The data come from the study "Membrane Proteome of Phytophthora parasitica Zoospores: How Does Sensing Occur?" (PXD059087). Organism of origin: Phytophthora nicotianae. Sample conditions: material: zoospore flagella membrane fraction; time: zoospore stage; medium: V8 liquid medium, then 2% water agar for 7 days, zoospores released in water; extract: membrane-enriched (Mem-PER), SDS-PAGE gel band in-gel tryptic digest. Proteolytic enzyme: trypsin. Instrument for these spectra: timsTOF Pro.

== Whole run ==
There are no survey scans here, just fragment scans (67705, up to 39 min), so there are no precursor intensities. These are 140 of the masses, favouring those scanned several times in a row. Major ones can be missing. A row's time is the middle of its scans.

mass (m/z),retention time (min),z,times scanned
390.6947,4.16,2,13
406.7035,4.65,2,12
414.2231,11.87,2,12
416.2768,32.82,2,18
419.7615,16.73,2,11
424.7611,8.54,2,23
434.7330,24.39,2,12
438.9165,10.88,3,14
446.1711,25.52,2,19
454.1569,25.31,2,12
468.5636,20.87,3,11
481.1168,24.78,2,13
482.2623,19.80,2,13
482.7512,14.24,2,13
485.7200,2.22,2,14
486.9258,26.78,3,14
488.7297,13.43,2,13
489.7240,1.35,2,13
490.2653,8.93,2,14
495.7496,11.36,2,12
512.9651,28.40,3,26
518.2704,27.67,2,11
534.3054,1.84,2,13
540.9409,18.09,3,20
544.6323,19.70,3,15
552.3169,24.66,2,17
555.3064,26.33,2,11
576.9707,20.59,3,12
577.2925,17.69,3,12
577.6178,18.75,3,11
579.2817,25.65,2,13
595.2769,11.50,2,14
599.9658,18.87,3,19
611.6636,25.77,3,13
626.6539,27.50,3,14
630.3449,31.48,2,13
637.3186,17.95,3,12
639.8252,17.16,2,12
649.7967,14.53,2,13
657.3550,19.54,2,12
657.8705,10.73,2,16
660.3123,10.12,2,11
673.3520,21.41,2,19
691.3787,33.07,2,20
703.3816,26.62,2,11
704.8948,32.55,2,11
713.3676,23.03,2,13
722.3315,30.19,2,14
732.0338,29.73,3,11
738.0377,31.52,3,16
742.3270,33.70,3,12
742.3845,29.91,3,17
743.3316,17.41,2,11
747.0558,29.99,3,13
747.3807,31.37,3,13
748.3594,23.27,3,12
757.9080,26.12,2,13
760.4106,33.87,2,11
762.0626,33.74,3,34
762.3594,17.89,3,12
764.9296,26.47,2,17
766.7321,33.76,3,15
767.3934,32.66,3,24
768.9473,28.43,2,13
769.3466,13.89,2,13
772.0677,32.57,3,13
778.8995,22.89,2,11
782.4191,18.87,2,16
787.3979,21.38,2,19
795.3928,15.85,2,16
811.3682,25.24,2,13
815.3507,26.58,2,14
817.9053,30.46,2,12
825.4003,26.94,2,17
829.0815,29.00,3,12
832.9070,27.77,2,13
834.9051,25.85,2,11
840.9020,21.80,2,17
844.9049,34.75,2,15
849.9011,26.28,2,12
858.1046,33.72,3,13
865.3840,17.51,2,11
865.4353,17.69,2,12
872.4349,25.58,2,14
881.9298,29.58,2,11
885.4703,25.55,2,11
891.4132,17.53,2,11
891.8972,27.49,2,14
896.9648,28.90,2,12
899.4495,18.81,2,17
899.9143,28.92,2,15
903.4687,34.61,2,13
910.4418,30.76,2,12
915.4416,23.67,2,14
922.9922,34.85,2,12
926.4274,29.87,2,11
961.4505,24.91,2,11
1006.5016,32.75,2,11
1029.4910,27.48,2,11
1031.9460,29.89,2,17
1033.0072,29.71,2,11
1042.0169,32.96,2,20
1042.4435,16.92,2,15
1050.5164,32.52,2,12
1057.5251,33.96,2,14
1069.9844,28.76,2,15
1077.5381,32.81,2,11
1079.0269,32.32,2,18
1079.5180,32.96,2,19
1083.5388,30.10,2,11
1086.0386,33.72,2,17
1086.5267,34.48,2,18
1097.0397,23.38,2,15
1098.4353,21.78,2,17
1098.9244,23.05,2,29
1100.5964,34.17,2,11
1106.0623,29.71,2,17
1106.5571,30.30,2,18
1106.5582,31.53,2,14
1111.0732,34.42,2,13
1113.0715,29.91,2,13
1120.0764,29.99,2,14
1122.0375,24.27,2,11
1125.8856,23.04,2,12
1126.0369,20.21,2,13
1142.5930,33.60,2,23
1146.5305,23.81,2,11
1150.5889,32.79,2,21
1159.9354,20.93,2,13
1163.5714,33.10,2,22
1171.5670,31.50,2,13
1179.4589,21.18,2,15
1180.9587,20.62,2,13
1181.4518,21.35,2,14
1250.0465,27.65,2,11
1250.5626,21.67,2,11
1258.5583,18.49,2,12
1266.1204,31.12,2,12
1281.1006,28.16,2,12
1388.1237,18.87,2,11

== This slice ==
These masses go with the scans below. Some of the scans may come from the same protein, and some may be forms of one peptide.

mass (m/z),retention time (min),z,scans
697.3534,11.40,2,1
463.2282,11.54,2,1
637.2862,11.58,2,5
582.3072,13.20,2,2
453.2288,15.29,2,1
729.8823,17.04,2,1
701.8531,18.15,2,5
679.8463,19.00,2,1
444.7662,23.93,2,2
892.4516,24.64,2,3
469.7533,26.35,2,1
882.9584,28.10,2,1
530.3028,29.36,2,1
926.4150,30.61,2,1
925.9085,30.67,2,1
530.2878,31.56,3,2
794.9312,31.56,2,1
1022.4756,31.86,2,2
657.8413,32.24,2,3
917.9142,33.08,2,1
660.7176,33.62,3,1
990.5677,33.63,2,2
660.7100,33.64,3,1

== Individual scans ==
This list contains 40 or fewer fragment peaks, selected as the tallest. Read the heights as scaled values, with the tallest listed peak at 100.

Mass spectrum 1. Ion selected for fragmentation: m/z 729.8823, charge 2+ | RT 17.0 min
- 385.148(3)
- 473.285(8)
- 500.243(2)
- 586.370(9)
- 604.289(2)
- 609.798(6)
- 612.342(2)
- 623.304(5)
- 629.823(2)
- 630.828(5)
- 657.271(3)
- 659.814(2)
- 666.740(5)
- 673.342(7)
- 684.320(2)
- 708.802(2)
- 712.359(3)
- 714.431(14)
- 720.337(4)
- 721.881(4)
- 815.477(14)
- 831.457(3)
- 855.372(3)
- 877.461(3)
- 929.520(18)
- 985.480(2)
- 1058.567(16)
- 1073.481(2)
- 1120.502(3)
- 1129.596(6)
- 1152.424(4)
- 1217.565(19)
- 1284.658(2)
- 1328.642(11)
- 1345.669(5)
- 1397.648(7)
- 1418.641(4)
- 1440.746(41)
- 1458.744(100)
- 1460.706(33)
Peptide call: ISEAENTQIQGLR
How sure: 99%
Next best: none in contention
Peak assignments: y4 473.285; y5 586.370; y6 714.431; y7 815.477; y8 929.520; y9 1058.567; y10 1129.596; y11++ 629.823; y12 1345.669; y12++ 673.342; b12 1284.658; y12-NH3 1328.642; b8-H2O 855.372

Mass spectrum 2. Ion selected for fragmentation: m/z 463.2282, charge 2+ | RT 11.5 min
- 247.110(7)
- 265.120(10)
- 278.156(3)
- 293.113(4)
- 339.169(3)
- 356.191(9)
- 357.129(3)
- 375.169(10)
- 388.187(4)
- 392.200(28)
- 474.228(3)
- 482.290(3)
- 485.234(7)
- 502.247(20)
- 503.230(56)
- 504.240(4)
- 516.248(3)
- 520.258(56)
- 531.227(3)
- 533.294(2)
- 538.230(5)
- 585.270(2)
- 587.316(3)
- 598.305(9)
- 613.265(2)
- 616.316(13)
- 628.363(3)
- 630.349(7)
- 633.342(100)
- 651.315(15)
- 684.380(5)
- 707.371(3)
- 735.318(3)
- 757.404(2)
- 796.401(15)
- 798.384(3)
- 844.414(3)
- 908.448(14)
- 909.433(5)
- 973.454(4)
Peptide call: EYLQNMK
How sure: 99%
Next best: none in contention
Peak assignments: y2 278.156; y3 392.200; y4 520.258; y5 633.342; y6 796.401; b2 293.113; y3-NH3 375.169; y4-H2O 502.247; y4-NH3 503.230; y5-NH3 616.316; b3-H2O 388.187; b4-H2O 516.248; a2 265.120

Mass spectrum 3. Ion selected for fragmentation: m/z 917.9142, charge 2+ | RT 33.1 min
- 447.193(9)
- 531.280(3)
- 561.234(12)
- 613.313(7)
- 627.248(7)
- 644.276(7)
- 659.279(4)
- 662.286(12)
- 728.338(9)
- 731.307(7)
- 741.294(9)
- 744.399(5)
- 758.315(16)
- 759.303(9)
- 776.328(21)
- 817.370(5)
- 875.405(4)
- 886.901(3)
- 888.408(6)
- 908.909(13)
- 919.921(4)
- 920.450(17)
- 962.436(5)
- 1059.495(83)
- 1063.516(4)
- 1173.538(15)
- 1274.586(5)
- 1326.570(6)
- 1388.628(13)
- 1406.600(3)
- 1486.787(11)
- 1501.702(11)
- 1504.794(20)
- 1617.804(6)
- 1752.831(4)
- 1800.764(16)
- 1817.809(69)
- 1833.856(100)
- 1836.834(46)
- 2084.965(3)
Peptide call: DSMLNTNPSFDYGAFR
How sure: 99%
Next best: none in contention
Peak assignments: y5 613.313; y6 728.338; y7 875.405; y8 962.436; y9 1059.495; y10 1173.538; y11 1274.586; y12 1388.628; y13 1501.702; b4 447.193; b5 561.234; b6 662.286; b7 776.328; b6-H2O 644.276; b7-H2O 758.315; b7-NH3 759.303; precursor-H2O++ 908.909

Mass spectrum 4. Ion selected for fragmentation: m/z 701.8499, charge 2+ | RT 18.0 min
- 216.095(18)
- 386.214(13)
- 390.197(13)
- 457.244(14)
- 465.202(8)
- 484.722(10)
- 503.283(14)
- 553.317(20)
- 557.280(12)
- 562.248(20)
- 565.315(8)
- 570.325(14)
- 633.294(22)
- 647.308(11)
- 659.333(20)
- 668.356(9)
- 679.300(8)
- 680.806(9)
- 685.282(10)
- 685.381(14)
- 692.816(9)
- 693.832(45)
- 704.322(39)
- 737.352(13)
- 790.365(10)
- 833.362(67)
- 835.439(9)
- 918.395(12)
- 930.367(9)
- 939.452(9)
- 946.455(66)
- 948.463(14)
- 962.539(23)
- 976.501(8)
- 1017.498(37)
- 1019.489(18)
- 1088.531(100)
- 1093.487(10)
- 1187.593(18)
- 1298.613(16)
Peptide call: SQVAAIEAAEEER
How sure: 99%
Next best: none in contention
Peak assignments: y4 562.248; y5 633.294; y6 704.322; y7 833.362; y8 946.455; y9 1017.498; y10 1088.531; y11 1187.593; b2 216.095; b5 457.244; b6 570.325; y12-NH3 1298.613

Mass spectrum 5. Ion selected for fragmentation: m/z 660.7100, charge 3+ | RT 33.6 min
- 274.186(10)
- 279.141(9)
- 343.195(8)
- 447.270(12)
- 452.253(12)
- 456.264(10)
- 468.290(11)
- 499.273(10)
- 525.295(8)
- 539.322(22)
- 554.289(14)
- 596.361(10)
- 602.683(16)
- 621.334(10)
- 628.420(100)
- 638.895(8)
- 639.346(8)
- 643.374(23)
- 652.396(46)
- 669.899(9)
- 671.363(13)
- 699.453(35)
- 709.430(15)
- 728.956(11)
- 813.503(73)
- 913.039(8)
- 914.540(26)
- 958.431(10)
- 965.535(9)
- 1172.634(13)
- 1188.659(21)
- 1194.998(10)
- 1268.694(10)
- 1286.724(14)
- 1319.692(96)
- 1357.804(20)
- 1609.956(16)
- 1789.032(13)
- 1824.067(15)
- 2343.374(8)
Peptide call: GVPVATVAIGNSTNAGLLAVR
How sure: 90%
Next best: none in contention
Peak assignments: y2 274.186; y6 628.420; y7 699.453; y8 813.503; y9 914.540; y12 1172.634; y13++ 643.374; y19 1824.067; b6 525.295; y13-NH3 1268.694; internal PVATVA 539.322

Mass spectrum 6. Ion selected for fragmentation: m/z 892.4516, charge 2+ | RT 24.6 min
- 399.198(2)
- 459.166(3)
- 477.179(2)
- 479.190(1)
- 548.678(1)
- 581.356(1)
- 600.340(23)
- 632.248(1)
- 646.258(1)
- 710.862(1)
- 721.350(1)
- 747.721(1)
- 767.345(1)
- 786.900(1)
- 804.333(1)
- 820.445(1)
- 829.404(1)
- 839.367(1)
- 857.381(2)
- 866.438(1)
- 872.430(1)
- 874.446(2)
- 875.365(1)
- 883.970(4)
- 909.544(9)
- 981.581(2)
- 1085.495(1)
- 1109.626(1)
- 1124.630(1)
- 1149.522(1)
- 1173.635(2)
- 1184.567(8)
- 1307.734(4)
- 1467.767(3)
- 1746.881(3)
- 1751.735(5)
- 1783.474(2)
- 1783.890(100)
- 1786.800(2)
Peptide call: AGTSC[+57.0215]PTEAPIVPLNEK
How sure: 90%
Next best: none in contention
Peak assignments: y5 600.340; y8 909.544; y10 1109.626; y12 1307.734; y13 1467.767; b5 477.179; b8 804.333; b9 875.365; b11 1085.495; b12 1184.567; b5-H2O 459.166

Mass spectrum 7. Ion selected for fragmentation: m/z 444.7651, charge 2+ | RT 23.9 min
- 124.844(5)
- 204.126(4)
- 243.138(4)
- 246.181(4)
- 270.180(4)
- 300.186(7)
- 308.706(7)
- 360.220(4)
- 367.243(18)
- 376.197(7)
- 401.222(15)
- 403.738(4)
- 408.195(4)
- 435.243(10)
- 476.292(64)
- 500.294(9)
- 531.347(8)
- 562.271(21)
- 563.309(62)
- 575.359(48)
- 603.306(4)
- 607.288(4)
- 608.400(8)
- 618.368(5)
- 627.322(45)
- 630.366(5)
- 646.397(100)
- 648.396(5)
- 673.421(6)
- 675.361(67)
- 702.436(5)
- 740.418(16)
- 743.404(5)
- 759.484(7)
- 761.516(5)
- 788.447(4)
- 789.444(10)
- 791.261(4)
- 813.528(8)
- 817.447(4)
Peptide call: ELAVMVVK
How sure: 80%
Next best: none in contention
Peak assignments: y2 246.181; y4 476.292; y5 575.359; y6 646.397; y7 759.484; b2 243.138; internal AVMV 401.222

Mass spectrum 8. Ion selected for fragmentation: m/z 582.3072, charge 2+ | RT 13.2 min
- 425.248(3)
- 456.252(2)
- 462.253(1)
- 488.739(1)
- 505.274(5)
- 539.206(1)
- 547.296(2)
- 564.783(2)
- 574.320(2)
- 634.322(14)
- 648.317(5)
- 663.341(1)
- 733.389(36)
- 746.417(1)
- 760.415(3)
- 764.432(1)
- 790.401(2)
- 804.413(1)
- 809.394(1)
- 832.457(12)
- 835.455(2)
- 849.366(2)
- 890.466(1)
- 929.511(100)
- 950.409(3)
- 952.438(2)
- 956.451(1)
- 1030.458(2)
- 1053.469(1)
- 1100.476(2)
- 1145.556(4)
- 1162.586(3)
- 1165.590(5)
Peptide call: AYPVVETTQR
How sure: 99%
Next best: none in contention
Peak assignments: y4 505.274; y5 634.322; y6 733.389; y7 832.457; y8 929.511; y8-H2O++ 456.252

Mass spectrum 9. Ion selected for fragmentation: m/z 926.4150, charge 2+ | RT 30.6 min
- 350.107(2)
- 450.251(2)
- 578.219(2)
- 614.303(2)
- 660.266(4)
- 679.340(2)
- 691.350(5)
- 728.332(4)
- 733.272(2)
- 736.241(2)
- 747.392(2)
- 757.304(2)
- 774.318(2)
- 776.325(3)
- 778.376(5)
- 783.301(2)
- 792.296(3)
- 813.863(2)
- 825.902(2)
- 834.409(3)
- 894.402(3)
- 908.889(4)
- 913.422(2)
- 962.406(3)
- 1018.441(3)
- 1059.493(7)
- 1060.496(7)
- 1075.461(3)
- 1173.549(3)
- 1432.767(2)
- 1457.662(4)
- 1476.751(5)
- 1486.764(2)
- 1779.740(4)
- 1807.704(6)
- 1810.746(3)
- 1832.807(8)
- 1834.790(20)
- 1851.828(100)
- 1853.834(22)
Peptide call: DSM[+15.9949]LNTNPSFDYGAFR picked at isotope +1
How sure: 85%
Next best: none in contention
Peak assignments: y4 450.251; y6 728.332; y9 1059.493; y10 1173.549; b3 350.107; b6-H2O 660.266; b7-H2O 774.318; y9 isotope 1060.496

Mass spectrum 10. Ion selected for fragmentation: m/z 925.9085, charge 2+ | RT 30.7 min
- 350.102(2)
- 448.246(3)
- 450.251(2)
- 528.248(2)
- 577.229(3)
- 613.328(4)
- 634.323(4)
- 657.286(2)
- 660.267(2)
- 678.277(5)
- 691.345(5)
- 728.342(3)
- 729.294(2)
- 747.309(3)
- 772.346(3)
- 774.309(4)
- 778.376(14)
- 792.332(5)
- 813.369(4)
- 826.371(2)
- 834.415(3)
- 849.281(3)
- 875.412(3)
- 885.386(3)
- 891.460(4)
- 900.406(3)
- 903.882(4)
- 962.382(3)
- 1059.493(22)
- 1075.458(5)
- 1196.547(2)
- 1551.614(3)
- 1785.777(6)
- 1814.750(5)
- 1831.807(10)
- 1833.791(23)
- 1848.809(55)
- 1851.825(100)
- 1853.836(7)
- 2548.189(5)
Compared with scan 3, this peptide measures about 15.99 Da heavier. The peaks in common include that scan's y6, y7 and y9. Moved by the same mass: that scan's b5 to 577.229, b6 to 678.277, b7 to 792.332.
Peptide call: DSM[+15.9949]LNTNPSFDYGAFR
How sure: 90%
Next best: none in contention
Peak assignments: y4 450.251; y6 728.342; y7 875.412; y9 1059.493; b3 350.102; b5 577.229; b6 678.277; b7 792.332; b6-H2O 660.267; b7-H2O 774.309

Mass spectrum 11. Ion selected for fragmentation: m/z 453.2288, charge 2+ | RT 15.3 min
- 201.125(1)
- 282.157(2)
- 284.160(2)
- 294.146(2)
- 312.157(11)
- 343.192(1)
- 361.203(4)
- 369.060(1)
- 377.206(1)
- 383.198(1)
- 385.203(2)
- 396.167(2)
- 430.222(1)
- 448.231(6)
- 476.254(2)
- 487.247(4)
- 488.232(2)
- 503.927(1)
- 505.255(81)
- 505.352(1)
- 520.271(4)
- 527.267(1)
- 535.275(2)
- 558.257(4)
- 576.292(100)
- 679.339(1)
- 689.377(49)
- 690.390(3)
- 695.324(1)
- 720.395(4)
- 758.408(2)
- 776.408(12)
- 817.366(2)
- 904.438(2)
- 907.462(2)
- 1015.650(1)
Peptide call: ESLAGSWR
How sure: 99%
Next best: none in contention
Peak assignments: y2 361.203; y3 448.231; y4 505.255; y5 576.292; y6 689.377; y7 776.408; y2-H2O 343.192; y3-H2O 430.222; y4-H2O 487.247; y4-NH3 488.232; b3-H2O 312.157; b4-H2O 383.198; internal SL 201.125

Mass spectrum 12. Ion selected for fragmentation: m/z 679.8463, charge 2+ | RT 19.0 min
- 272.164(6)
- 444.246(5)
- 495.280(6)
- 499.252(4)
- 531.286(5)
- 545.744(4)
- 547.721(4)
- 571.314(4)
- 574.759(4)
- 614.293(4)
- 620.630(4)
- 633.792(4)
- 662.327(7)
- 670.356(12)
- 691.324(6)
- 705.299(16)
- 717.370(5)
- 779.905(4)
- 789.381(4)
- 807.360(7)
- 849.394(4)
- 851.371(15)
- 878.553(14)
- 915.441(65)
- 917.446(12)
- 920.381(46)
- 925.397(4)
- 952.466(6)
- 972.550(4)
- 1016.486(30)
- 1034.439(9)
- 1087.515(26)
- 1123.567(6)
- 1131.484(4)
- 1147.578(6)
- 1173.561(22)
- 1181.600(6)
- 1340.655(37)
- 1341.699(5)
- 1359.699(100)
Peptide call: SALATPLGSC[+57.0215]PER
How sure: 70%
Next best: none in contention
Peak assignments: y6 705.299; y8 915.441; y9 1016.486; y10 1087.515; b3 272.164; b5 444.246

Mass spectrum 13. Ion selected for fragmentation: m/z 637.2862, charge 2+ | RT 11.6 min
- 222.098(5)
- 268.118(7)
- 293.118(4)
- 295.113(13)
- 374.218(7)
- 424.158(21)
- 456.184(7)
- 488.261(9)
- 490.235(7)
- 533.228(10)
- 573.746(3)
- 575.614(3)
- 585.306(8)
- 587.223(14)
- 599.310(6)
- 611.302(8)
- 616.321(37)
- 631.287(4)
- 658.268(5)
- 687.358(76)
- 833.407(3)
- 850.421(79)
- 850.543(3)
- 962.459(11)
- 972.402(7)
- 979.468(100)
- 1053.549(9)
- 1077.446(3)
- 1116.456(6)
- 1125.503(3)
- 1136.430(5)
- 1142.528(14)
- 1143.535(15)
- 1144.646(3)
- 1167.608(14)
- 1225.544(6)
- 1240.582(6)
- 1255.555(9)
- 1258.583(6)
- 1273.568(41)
Peptide call: MYEYAQNAAGR
How sure: 99%
Next best: none in contention
Peak assignments: y4 374.218; y5 488.261; y6 616.321; y7 687.358; y8 850.421; y9 979.468; y9++ 490.235; y10 1142.528; b2 295.113; b3 424.158; b4 587.223; y8-NH3 833.407; y10-NH3 1125.503; precursor 1273.568; y10 isotope 1143.535

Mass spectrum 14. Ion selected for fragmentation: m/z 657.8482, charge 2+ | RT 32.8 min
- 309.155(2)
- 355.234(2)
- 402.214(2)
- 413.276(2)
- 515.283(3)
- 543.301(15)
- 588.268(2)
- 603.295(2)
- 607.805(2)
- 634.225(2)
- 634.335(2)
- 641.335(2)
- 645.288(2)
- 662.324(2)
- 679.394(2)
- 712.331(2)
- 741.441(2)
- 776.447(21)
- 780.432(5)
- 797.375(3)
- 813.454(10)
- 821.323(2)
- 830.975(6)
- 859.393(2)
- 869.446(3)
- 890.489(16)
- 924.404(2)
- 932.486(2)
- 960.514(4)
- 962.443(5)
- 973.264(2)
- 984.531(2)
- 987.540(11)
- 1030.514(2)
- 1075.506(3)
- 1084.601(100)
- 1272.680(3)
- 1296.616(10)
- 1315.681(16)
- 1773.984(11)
Peptide call: ETPPNPFLFPR
How sure: 99%
Next best: none in contention
Peak assignments: y5 679.394; y6 776.447; y7 890.489; y8 987.540; y9 1084.601; y3-NH3 402.214; internal PPN 309.155

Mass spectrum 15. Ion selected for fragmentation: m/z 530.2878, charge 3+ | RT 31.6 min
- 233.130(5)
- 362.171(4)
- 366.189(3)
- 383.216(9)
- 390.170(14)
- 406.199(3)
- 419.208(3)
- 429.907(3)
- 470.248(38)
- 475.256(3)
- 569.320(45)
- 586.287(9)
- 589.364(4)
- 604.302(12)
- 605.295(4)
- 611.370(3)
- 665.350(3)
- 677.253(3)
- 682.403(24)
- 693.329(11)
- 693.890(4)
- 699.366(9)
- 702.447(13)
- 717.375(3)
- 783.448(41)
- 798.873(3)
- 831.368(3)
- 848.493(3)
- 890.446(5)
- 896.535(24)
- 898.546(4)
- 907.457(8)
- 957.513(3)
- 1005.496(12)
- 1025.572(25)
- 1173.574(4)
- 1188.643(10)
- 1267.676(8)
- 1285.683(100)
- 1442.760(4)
Peptide call: FGVPYELTIVSAHR
How sure: 99%
Next best: none in contention
Peak assignments: y3 383.216; y4 470.248; y5 569.320; y6 682.403; y7 783.448; y8 896.535; y9 1025.572; y10 1188.643; y11 1285.683; b6 693.329; b8 907.457; y3-NH3 366.189; y11-H2O 1267.676; internal PYE 390.170; internal YEL 406.199; internal PYELT 604.302

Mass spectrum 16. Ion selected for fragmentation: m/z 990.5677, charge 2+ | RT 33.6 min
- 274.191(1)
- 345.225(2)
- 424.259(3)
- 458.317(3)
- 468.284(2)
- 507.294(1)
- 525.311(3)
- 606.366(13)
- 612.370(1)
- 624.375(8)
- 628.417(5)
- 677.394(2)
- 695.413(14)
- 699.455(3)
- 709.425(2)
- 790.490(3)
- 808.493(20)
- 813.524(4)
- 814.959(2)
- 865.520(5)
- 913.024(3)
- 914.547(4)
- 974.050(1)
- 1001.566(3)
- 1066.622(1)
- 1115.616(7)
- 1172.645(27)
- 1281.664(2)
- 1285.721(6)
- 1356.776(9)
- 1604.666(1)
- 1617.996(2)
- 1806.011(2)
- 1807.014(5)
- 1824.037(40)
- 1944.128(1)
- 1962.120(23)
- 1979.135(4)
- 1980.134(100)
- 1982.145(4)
The same neutral mass as scan 5, at another charge and at about the same time. Shared peaks include scan 5's y2, y6, y7, y9, y12 and y19.
Peptide call: GVPVATVAIGNSTNAGLLAVR
How sure: 99%
Next best: none in contention
Peak assignments: y2 274.191; y3 345.225; y4 458.317; y6 628.417; y7 699.455; y9 914.547; y10 1001.566; y11 1115.616; y12 1172.645; y13 1285.721; y14 1356.776; y19 1824.037; b5 424.259; b6 525.311; b7 624.375; b8 695.413; b9 808.493; b10 865.520; b14 1281.664; b20 1806.011; y19-NH3 1807.014; b6-H2O 507.294; b7-H2O 606.366; b8-H2O 677.394; b9-H2O 790.490; precursor 1980.134; internal PVATV 468.284

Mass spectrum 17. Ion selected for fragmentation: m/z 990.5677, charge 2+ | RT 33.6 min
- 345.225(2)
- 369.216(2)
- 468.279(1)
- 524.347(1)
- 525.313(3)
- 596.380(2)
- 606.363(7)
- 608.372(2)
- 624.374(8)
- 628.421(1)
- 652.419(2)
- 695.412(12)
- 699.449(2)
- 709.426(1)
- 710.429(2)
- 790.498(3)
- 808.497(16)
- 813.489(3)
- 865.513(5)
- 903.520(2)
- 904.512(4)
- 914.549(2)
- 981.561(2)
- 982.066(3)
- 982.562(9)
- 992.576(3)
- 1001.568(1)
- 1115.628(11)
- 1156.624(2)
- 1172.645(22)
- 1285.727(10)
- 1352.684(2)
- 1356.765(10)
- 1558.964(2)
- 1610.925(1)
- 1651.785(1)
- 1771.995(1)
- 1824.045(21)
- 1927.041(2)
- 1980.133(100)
The same precursor as scan 16 and at about the same time. The peaks in common include scan 16's y7, y9, y10, y11, y12, y13, y14 and y19.
Peptide call: GVPVATVAIGNSTNAGLLAVR
How sure: 99%
Next best: none in contention
Peak assignments: y3 345.225; y6 628.421; y7 699.449; y8 813.489; y9 914.549; y10 1001.568; y11 1115.628; y12 1172.645; y13 1285.727; y14 1356.765; y19 1824.045; b6 525.313; b7 624.374; b8 695.412; b9 808.497; b10 865.513; y19-H2O++ 903.520; b7-H2O 606.363; a7 596.380; precursor-H2O++ 981.561; precursor-NH3++ 982.066; precursor 1980.133; internal PVAT 369.216

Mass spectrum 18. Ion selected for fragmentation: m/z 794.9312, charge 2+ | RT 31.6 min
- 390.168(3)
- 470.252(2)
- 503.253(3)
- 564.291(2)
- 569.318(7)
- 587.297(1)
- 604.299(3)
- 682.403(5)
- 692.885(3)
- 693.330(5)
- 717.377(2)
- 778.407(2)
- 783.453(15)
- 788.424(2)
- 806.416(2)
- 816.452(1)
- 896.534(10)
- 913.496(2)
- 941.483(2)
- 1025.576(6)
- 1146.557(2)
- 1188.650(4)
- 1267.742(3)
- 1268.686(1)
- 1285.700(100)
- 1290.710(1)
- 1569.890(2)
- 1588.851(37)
The same neutral mass as scan 15, at another charge and at about the same time. The peaks in common include that scan's y4, y5, y6, y7, y8, y9, y10 and y11.
Peptide call: FGVPYELTIVSAHR
How sure: 99%
Next best: none in contention
Peak assignments: y4 470.252; y5 569.318; y6 682.403; y7 783.453; y8 896.534; y9 1025.576; y10 1188.650; y11 1285.700; y12++ 692.885; b5 564.291; b6 693.330; b7 806.416; y11-NH3 1268.686; precursor 1588.851; internal PYE 390.168; internal PYEL 503.253; internal PYELT 604.299

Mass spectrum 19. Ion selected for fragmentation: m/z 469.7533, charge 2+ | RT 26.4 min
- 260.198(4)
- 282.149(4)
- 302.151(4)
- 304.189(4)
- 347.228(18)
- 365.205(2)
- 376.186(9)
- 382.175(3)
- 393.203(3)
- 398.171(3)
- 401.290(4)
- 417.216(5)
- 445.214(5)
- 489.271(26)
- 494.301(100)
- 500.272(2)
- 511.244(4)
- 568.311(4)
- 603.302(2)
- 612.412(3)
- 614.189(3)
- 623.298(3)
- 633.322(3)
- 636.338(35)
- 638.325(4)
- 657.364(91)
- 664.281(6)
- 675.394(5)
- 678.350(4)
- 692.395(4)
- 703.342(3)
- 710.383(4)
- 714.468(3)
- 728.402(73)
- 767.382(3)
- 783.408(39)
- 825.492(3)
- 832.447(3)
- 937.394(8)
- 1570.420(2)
Peptide call: no peptide assigned

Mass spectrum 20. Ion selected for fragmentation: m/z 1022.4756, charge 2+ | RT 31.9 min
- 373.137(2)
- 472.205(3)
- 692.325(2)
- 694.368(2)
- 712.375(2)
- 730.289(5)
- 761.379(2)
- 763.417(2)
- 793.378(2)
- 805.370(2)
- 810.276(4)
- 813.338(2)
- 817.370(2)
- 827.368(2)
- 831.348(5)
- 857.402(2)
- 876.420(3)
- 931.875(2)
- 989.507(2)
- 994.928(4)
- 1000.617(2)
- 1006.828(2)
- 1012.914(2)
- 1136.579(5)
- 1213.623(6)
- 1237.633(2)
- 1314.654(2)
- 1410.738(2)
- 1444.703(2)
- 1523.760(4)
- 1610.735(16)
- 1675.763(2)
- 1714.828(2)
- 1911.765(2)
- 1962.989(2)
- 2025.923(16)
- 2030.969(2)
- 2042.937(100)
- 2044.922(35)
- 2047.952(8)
Peptide call: DGEAVEETPEDLAALEAER
How sure: 60%
Next best: none in contention
Peak assignments: y11 1213.623; y12 1314.654; b4 373.137; b5 472.205; b7 730.289; b8 831.348; b8-H2O 813.338

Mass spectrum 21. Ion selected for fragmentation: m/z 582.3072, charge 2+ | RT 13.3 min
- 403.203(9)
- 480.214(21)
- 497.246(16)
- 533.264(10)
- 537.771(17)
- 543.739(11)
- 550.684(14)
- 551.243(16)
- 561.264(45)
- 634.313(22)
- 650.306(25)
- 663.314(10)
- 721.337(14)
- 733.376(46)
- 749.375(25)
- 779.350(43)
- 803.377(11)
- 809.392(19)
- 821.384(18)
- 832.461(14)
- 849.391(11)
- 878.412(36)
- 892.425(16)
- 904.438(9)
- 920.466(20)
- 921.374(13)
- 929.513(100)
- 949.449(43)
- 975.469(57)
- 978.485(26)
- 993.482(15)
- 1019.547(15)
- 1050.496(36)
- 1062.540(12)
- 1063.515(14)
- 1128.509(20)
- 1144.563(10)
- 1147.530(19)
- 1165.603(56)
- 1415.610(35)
Same precursor as scan 8 and at about the same time. Recurring here: scan 8's y5, y6, y7 and y8.
Peptide call: AYPVVETTQR
How sure: 90%
Next best: none in contention
Peak assignments: y5 634.313; y6 733.376; y7 832.461; y8 929.513

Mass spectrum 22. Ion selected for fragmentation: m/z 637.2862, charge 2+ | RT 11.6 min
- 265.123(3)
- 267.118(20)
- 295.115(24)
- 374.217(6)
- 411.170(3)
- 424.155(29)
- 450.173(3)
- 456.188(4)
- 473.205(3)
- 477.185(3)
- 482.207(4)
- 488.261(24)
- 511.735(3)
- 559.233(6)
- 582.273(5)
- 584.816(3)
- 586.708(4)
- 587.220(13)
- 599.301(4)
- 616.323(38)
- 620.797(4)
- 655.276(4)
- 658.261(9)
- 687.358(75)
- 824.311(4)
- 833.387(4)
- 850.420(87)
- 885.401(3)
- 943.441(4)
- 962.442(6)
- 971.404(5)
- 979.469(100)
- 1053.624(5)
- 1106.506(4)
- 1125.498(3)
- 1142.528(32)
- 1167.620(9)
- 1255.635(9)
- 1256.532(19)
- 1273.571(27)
Same precursor as scan 13 and at about the same time. The peaks in common include scan 13's b4, y4, y5, y6, y7, y8, y9 and y10.
Peptide call: MYEYAQNAAGR
How sure: 99%
Next best: none in contention
Peak assignments: y4 374.217; y5 488.261; y6 616.323; y7 687.358; y8 850.420; y9 979.469; y10 1142.528; b2 295.115; b3 424.155; b4 587.220; b5 658.261; b8 971.404; y6-NH3 599.301; y8-NH3 833.387; y9-NH3 962.442; y10-NH3 1125.498; a2 267.118; precursor 1273.571

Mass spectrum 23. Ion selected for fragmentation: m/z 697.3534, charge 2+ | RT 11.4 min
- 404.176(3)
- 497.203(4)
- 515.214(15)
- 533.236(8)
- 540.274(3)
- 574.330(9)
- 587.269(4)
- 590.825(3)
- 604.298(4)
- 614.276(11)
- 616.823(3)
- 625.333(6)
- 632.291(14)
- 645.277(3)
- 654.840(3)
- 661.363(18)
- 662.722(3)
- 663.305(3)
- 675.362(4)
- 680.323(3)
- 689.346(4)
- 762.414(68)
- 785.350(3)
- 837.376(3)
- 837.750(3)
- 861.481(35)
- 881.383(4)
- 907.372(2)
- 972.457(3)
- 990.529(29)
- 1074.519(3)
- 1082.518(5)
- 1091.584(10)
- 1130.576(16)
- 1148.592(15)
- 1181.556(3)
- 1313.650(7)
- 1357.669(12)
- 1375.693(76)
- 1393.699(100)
Peptide call: SGTGTEVTSGTQLR
How sure: 99%
Next best: none in contention
Peak assignments: y5 574.330; y6 661.363; y7 762.414; y8 861.481; y9 990.529; y10 1091.584; y11 1148.592; y12++ 625.333; b5 404.176; b7 632.291; y11-H2O 1130.576; b6-H2O 515.214; b7-H2O 614.276; a7 604.298; precursor 1393.699

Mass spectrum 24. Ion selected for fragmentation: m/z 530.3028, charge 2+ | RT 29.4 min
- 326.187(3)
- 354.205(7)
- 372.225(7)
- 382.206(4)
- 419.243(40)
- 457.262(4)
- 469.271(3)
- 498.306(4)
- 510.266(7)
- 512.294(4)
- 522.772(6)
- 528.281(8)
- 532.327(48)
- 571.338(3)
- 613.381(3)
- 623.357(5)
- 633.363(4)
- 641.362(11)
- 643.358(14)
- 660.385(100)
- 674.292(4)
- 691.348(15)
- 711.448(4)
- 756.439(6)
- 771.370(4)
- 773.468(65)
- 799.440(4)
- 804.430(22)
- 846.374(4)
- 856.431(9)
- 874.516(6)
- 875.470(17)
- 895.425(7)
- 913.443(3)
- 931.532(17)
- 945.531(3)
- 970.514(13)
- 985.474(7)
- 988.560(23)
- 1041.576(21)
Peptide call: AGGTLQLPFR
How sure: 99%
Next best: none in contention
Peak assignments: y3 419.243; y4 532.327; y5 660.385; y6 773.468; y7 874.516; y8 931.532; y9 988.560; b6 528.281; b7 641.362; y5-NH3 643.358; y6-NH3 756.439; y8-H2O++ 457.262; b5-H2O 382.206; b6-H2O 510.266; b7-H2O 623.357

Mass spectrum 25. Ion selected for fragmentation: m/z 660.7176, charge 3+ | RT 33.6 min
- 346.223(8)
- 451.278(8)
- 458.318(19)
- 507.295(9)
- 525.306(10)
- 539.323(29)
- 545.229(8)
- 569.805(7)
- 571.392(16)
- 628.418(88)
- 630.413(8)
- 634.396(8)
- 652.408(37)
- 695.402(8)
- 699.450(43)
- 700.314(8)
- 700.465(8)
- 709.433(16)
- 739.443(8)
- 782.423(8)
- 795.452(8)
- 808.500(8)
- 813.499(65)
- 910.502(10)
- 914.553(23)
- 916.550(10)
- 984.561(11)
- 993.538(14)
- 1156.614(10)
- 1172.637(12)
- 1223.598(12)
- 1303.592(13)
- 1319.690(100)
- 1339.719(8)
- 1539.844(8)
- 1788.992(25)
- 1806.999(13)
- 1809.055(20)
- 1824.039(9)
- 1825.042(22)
The same neutral mass as scan 16, at another charge and at about the same time. Shared peaks include scan 16's b6, b8, b9, y6, y7, y9, y12 and y19.
Peptide call: GVPVATVAIGNSTNAGLLAVR
How sure: 90%
Next best: none in contention
Peak assignments: y5 571.392; y6 628.418; y7 699.450; y8 813.499; y9 914.553; y12 1172.637; y19 1824.039; b6 525.306; b8 695.402; b9 808.500; y10-NH3 984.561; y14-NH3 1339.719; y16-NH3 1539.844; y19-NH3 1806.999; b6-H2O 507.295; b20-NH3 1788.992; internal PVATVA 539.323

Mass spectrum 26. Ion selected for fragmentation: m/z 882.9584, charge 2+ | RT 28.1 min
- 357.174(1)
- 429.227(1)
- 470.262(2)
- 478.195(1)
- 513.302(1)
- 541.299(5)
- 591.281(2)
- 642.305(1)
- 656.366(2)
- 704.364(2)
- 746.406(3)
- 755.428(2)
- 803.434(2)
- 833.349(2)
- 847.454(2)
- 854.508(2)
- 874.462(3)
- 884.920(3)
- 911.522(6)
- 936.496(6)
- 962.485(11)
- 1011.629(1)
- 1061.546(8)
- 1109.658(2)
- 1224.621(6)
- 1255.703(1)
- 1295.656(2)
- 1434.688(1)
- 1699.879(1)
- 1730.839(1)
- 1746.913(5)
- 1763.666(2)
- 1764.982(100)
Peptide call: IIDQAYVDTSDNVLAK
How sure: 90%
Next best: none in contention
Peak assignments: y7 746.406; y8 847.454; y9 962.485; y10 1061.546; y11 1224.621; y12 1295.656; b4 470.262; b5 541.299; b6 704.364; b7 803.434; b13 1434.688; a5 513.302; internal DQAY 478.195

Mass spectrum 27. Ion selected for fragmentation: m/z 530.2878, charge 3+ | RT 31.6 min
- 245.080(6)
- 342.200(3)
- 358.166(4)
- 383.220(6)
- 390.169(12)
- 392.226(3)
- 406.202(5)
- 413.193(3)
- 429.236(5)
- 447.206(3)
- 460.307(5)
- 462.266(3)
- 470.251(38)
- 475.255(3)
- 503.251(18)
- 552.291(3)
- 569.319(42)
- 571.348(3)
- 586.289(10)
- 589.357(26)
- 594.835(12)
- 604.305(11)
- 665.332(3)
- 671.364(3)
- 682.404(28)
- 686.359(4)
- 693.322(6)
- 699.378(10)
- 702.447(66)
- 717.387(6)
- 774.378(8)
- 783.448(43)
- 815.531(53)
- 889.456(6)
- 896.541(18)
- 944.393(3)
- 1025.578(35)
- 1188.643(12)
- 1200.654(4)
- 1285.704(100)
Same precursor as scan 15 and at about the same time. Recurring here: scan 15's y4, y5, y6, y7, y8, y9, y10 and y11.
Peptide call: FGVPYELTIVSAHR
How sure: 99%
Next best: none in contention
Peak assignments: y3 383.220; y4 470.251; y5 569.319; y6 682.404; y7 783.448; y7++ 392.226; y8 896.541; y9 1025.578; y10 1188.643; y10++ 594.835; y11 1285.704; y11+++ 429.236; b6 693.322; y5-NH3 552.291; b8-H2O 889.456; a6 665.332; internal PYE 390.169; internal YEL 406.202; internal PYEL 503.251; internal PYELT 604.305; internal PYELTI 717.387
Likely interfering peptide: DEIIEVLTK, charge 2, m/z 530.30; its peaks: b2 245.080; b3 358.166; y5 589.357; y6 702.447; y7 815.531

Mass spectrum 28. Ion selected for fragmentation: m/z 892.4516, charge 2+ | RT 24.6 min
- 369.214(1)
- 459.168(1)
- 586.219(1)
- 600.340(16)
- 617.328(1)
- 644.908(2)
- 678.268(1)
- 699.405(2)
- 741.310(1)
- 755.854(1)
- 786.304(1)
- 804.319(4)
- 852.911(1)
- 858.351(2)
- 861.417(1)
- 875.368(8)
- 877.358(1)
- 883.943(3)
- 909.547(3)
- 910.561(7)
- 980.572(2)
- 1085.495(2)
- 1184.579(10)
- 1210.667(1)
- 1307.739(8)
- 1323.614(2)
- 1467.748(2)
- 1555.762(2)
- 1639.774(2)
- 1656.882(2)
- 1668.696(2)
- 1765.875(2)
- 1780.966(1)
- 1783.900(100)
Same precursor as scan 6 and at about the same time. Recurring here: that scan's b8, b9, b11, b12, y5, y8, y12 and y13.
Peptide call: AGTSC[+57.0215]PTEAPIVPLNEK
How sure: 90%
Next best: none in contention
Peak assignments: y5 600.340; y6 699.405; y8 909.547; y9 980.572; y11 1210.667; y12 1307.739; y13 1467.748; b8 804.319; b9 875.368; b11 1085.495; b12 1184.579; b5-H2O 459.168; b8-H2O 786.304; precursor-NH3++ 883.943; precursor 1783.900

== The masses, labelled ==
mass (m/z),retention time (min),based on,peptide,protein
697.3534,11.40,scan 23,SGTGTEVTSGTQLR,TNFR-Cys domain-containing protein (W2KL03)
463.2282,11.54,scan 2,EYLQNMK,phosphoribosylaminoimidazole carboxylase (W2N851)
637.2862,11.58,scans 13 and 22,MYEYAQNAAGR,phosphoribosylaminoimidazole carboxylase (W2N851)
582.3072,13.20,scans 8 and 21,AYPVVETTQR,phosphoribosylaminoimidazole carboxylase (W2N851)
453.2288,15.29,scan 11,ESLAGSWR,Mitochondrial import inner membrane translocase subunit TIM22 (W2HI11)
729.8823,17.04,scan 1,ISEAENTQIQGLR,CRAL-TRIO domain-containing protein (W2I8B2)
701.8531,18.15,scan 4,SQVAAIEAAEEER,CRAL-TRIO domain-containing protein (W2I8B2)
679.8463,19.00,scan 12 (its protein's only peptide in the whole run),SALATPLGSC[+57.0215]PER (uncertain),"Uncharacterized protein (W2P4E0), if the peptide is right (rests on one peptide)"
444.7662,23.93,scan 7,ELAVMVVK (uncertain),"phosphoribosylaminoimidazole carboxylase (W2N851), if the peptide is right"
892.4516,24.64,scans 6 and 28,AGTSC[+57.0215]PTEAPIVPLNEK,TNFR-Cys domain-containing protein (W2KL03)
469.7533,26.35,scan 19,unassigned,-
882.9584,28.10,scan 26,IIDQAYVDTSDNVLAK,TNFR-Cys domain-containing protein (W2KL03)
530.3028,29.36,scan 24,AGGTLQLPFR,CRAL-TRIO domain-containing protein (W2I8B2)
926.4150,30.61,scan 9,DSM[+15.9949]LNTNPSFDYGAFR picked at isotope +1,TNFR-Cys domain-containing protein (W2KL03)
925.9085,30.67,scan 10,DSM[+15.9949]LNTNPSFDYGAFR,TNFR-Cys domain-containing protein (W2KL03)
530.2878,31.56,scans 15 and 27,FGVPYELTIVSAHR,phosphoribosylaminoimidazole carboxylase (W2N851)
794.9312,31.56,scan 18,FGVPYELTIVSAHR,phosphoribosylaminoimidazole carboxylase (W2N851)
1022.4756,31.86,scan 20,DGEAVEETPEDLAALEAER (uncertain),"CRAL-TRIO domain-containing protein (W2I8B2), if the peptide is right"
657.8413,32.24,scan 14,ETPPNPFLFPR,Mitochondrial import inner membrane translocase subunit TIM22 (W2HI11)
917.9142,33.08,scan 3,DSMLNTNPSFDYGAFR,TNFR-Cys domain-containing protein (W2KL03)
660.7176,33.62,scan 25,GVPVATVAIGNSTNAGLLAVR,phosphoribosylaminoimidazole carboxylase (W2N851)
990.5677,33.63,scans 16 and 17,GVPVATVAIGNSTNAGLLAVR,phosphoribosylaminoimidazole carboxylase (W2N851)
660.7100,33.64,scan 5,GVPVATVAIGNSTNAGLLAVR,phosphoribosylaminoimidazole carboxylase (W2N851)

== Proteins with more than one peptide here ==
- Scans 1, 4 and 24: 3 peptides of CRAL-TRIO domain-containing protein (L916_16538, W2I8B2). These scans cover residues 114-126, 130-142 and 520-529 of its 630 residues. Scan 20 may belong here too.
- Scans 2, 5, 8, 13, 15, 16, 17, 18, 21, 22, 25 and 27: 5 peptides of phosphoribosylaminoimidazole carboxylase (L914_10036, W2N851). These scans cover residues 256-265, 469-482, 487-497, 549-569 and 607-613 of its 615 residues. Scan 7 may belong here too.
- Scans 3, 6, 9, 10, 23, 26 and 28: 4 peptides of TNFR-Cys domain-containing protein (L917_15086, W2KL03). These scans cover residues 107-120, 283-298, 3658-3673 and 3718-3734 of its 7654 residues.
- Scans 11 and 14: 2 peptides of Mitochondrial import inner membrane translocase subunit TIM22 (L914_02214, W2HI11). These scans cover residues 22-32 and 117-124 of its 205 residues.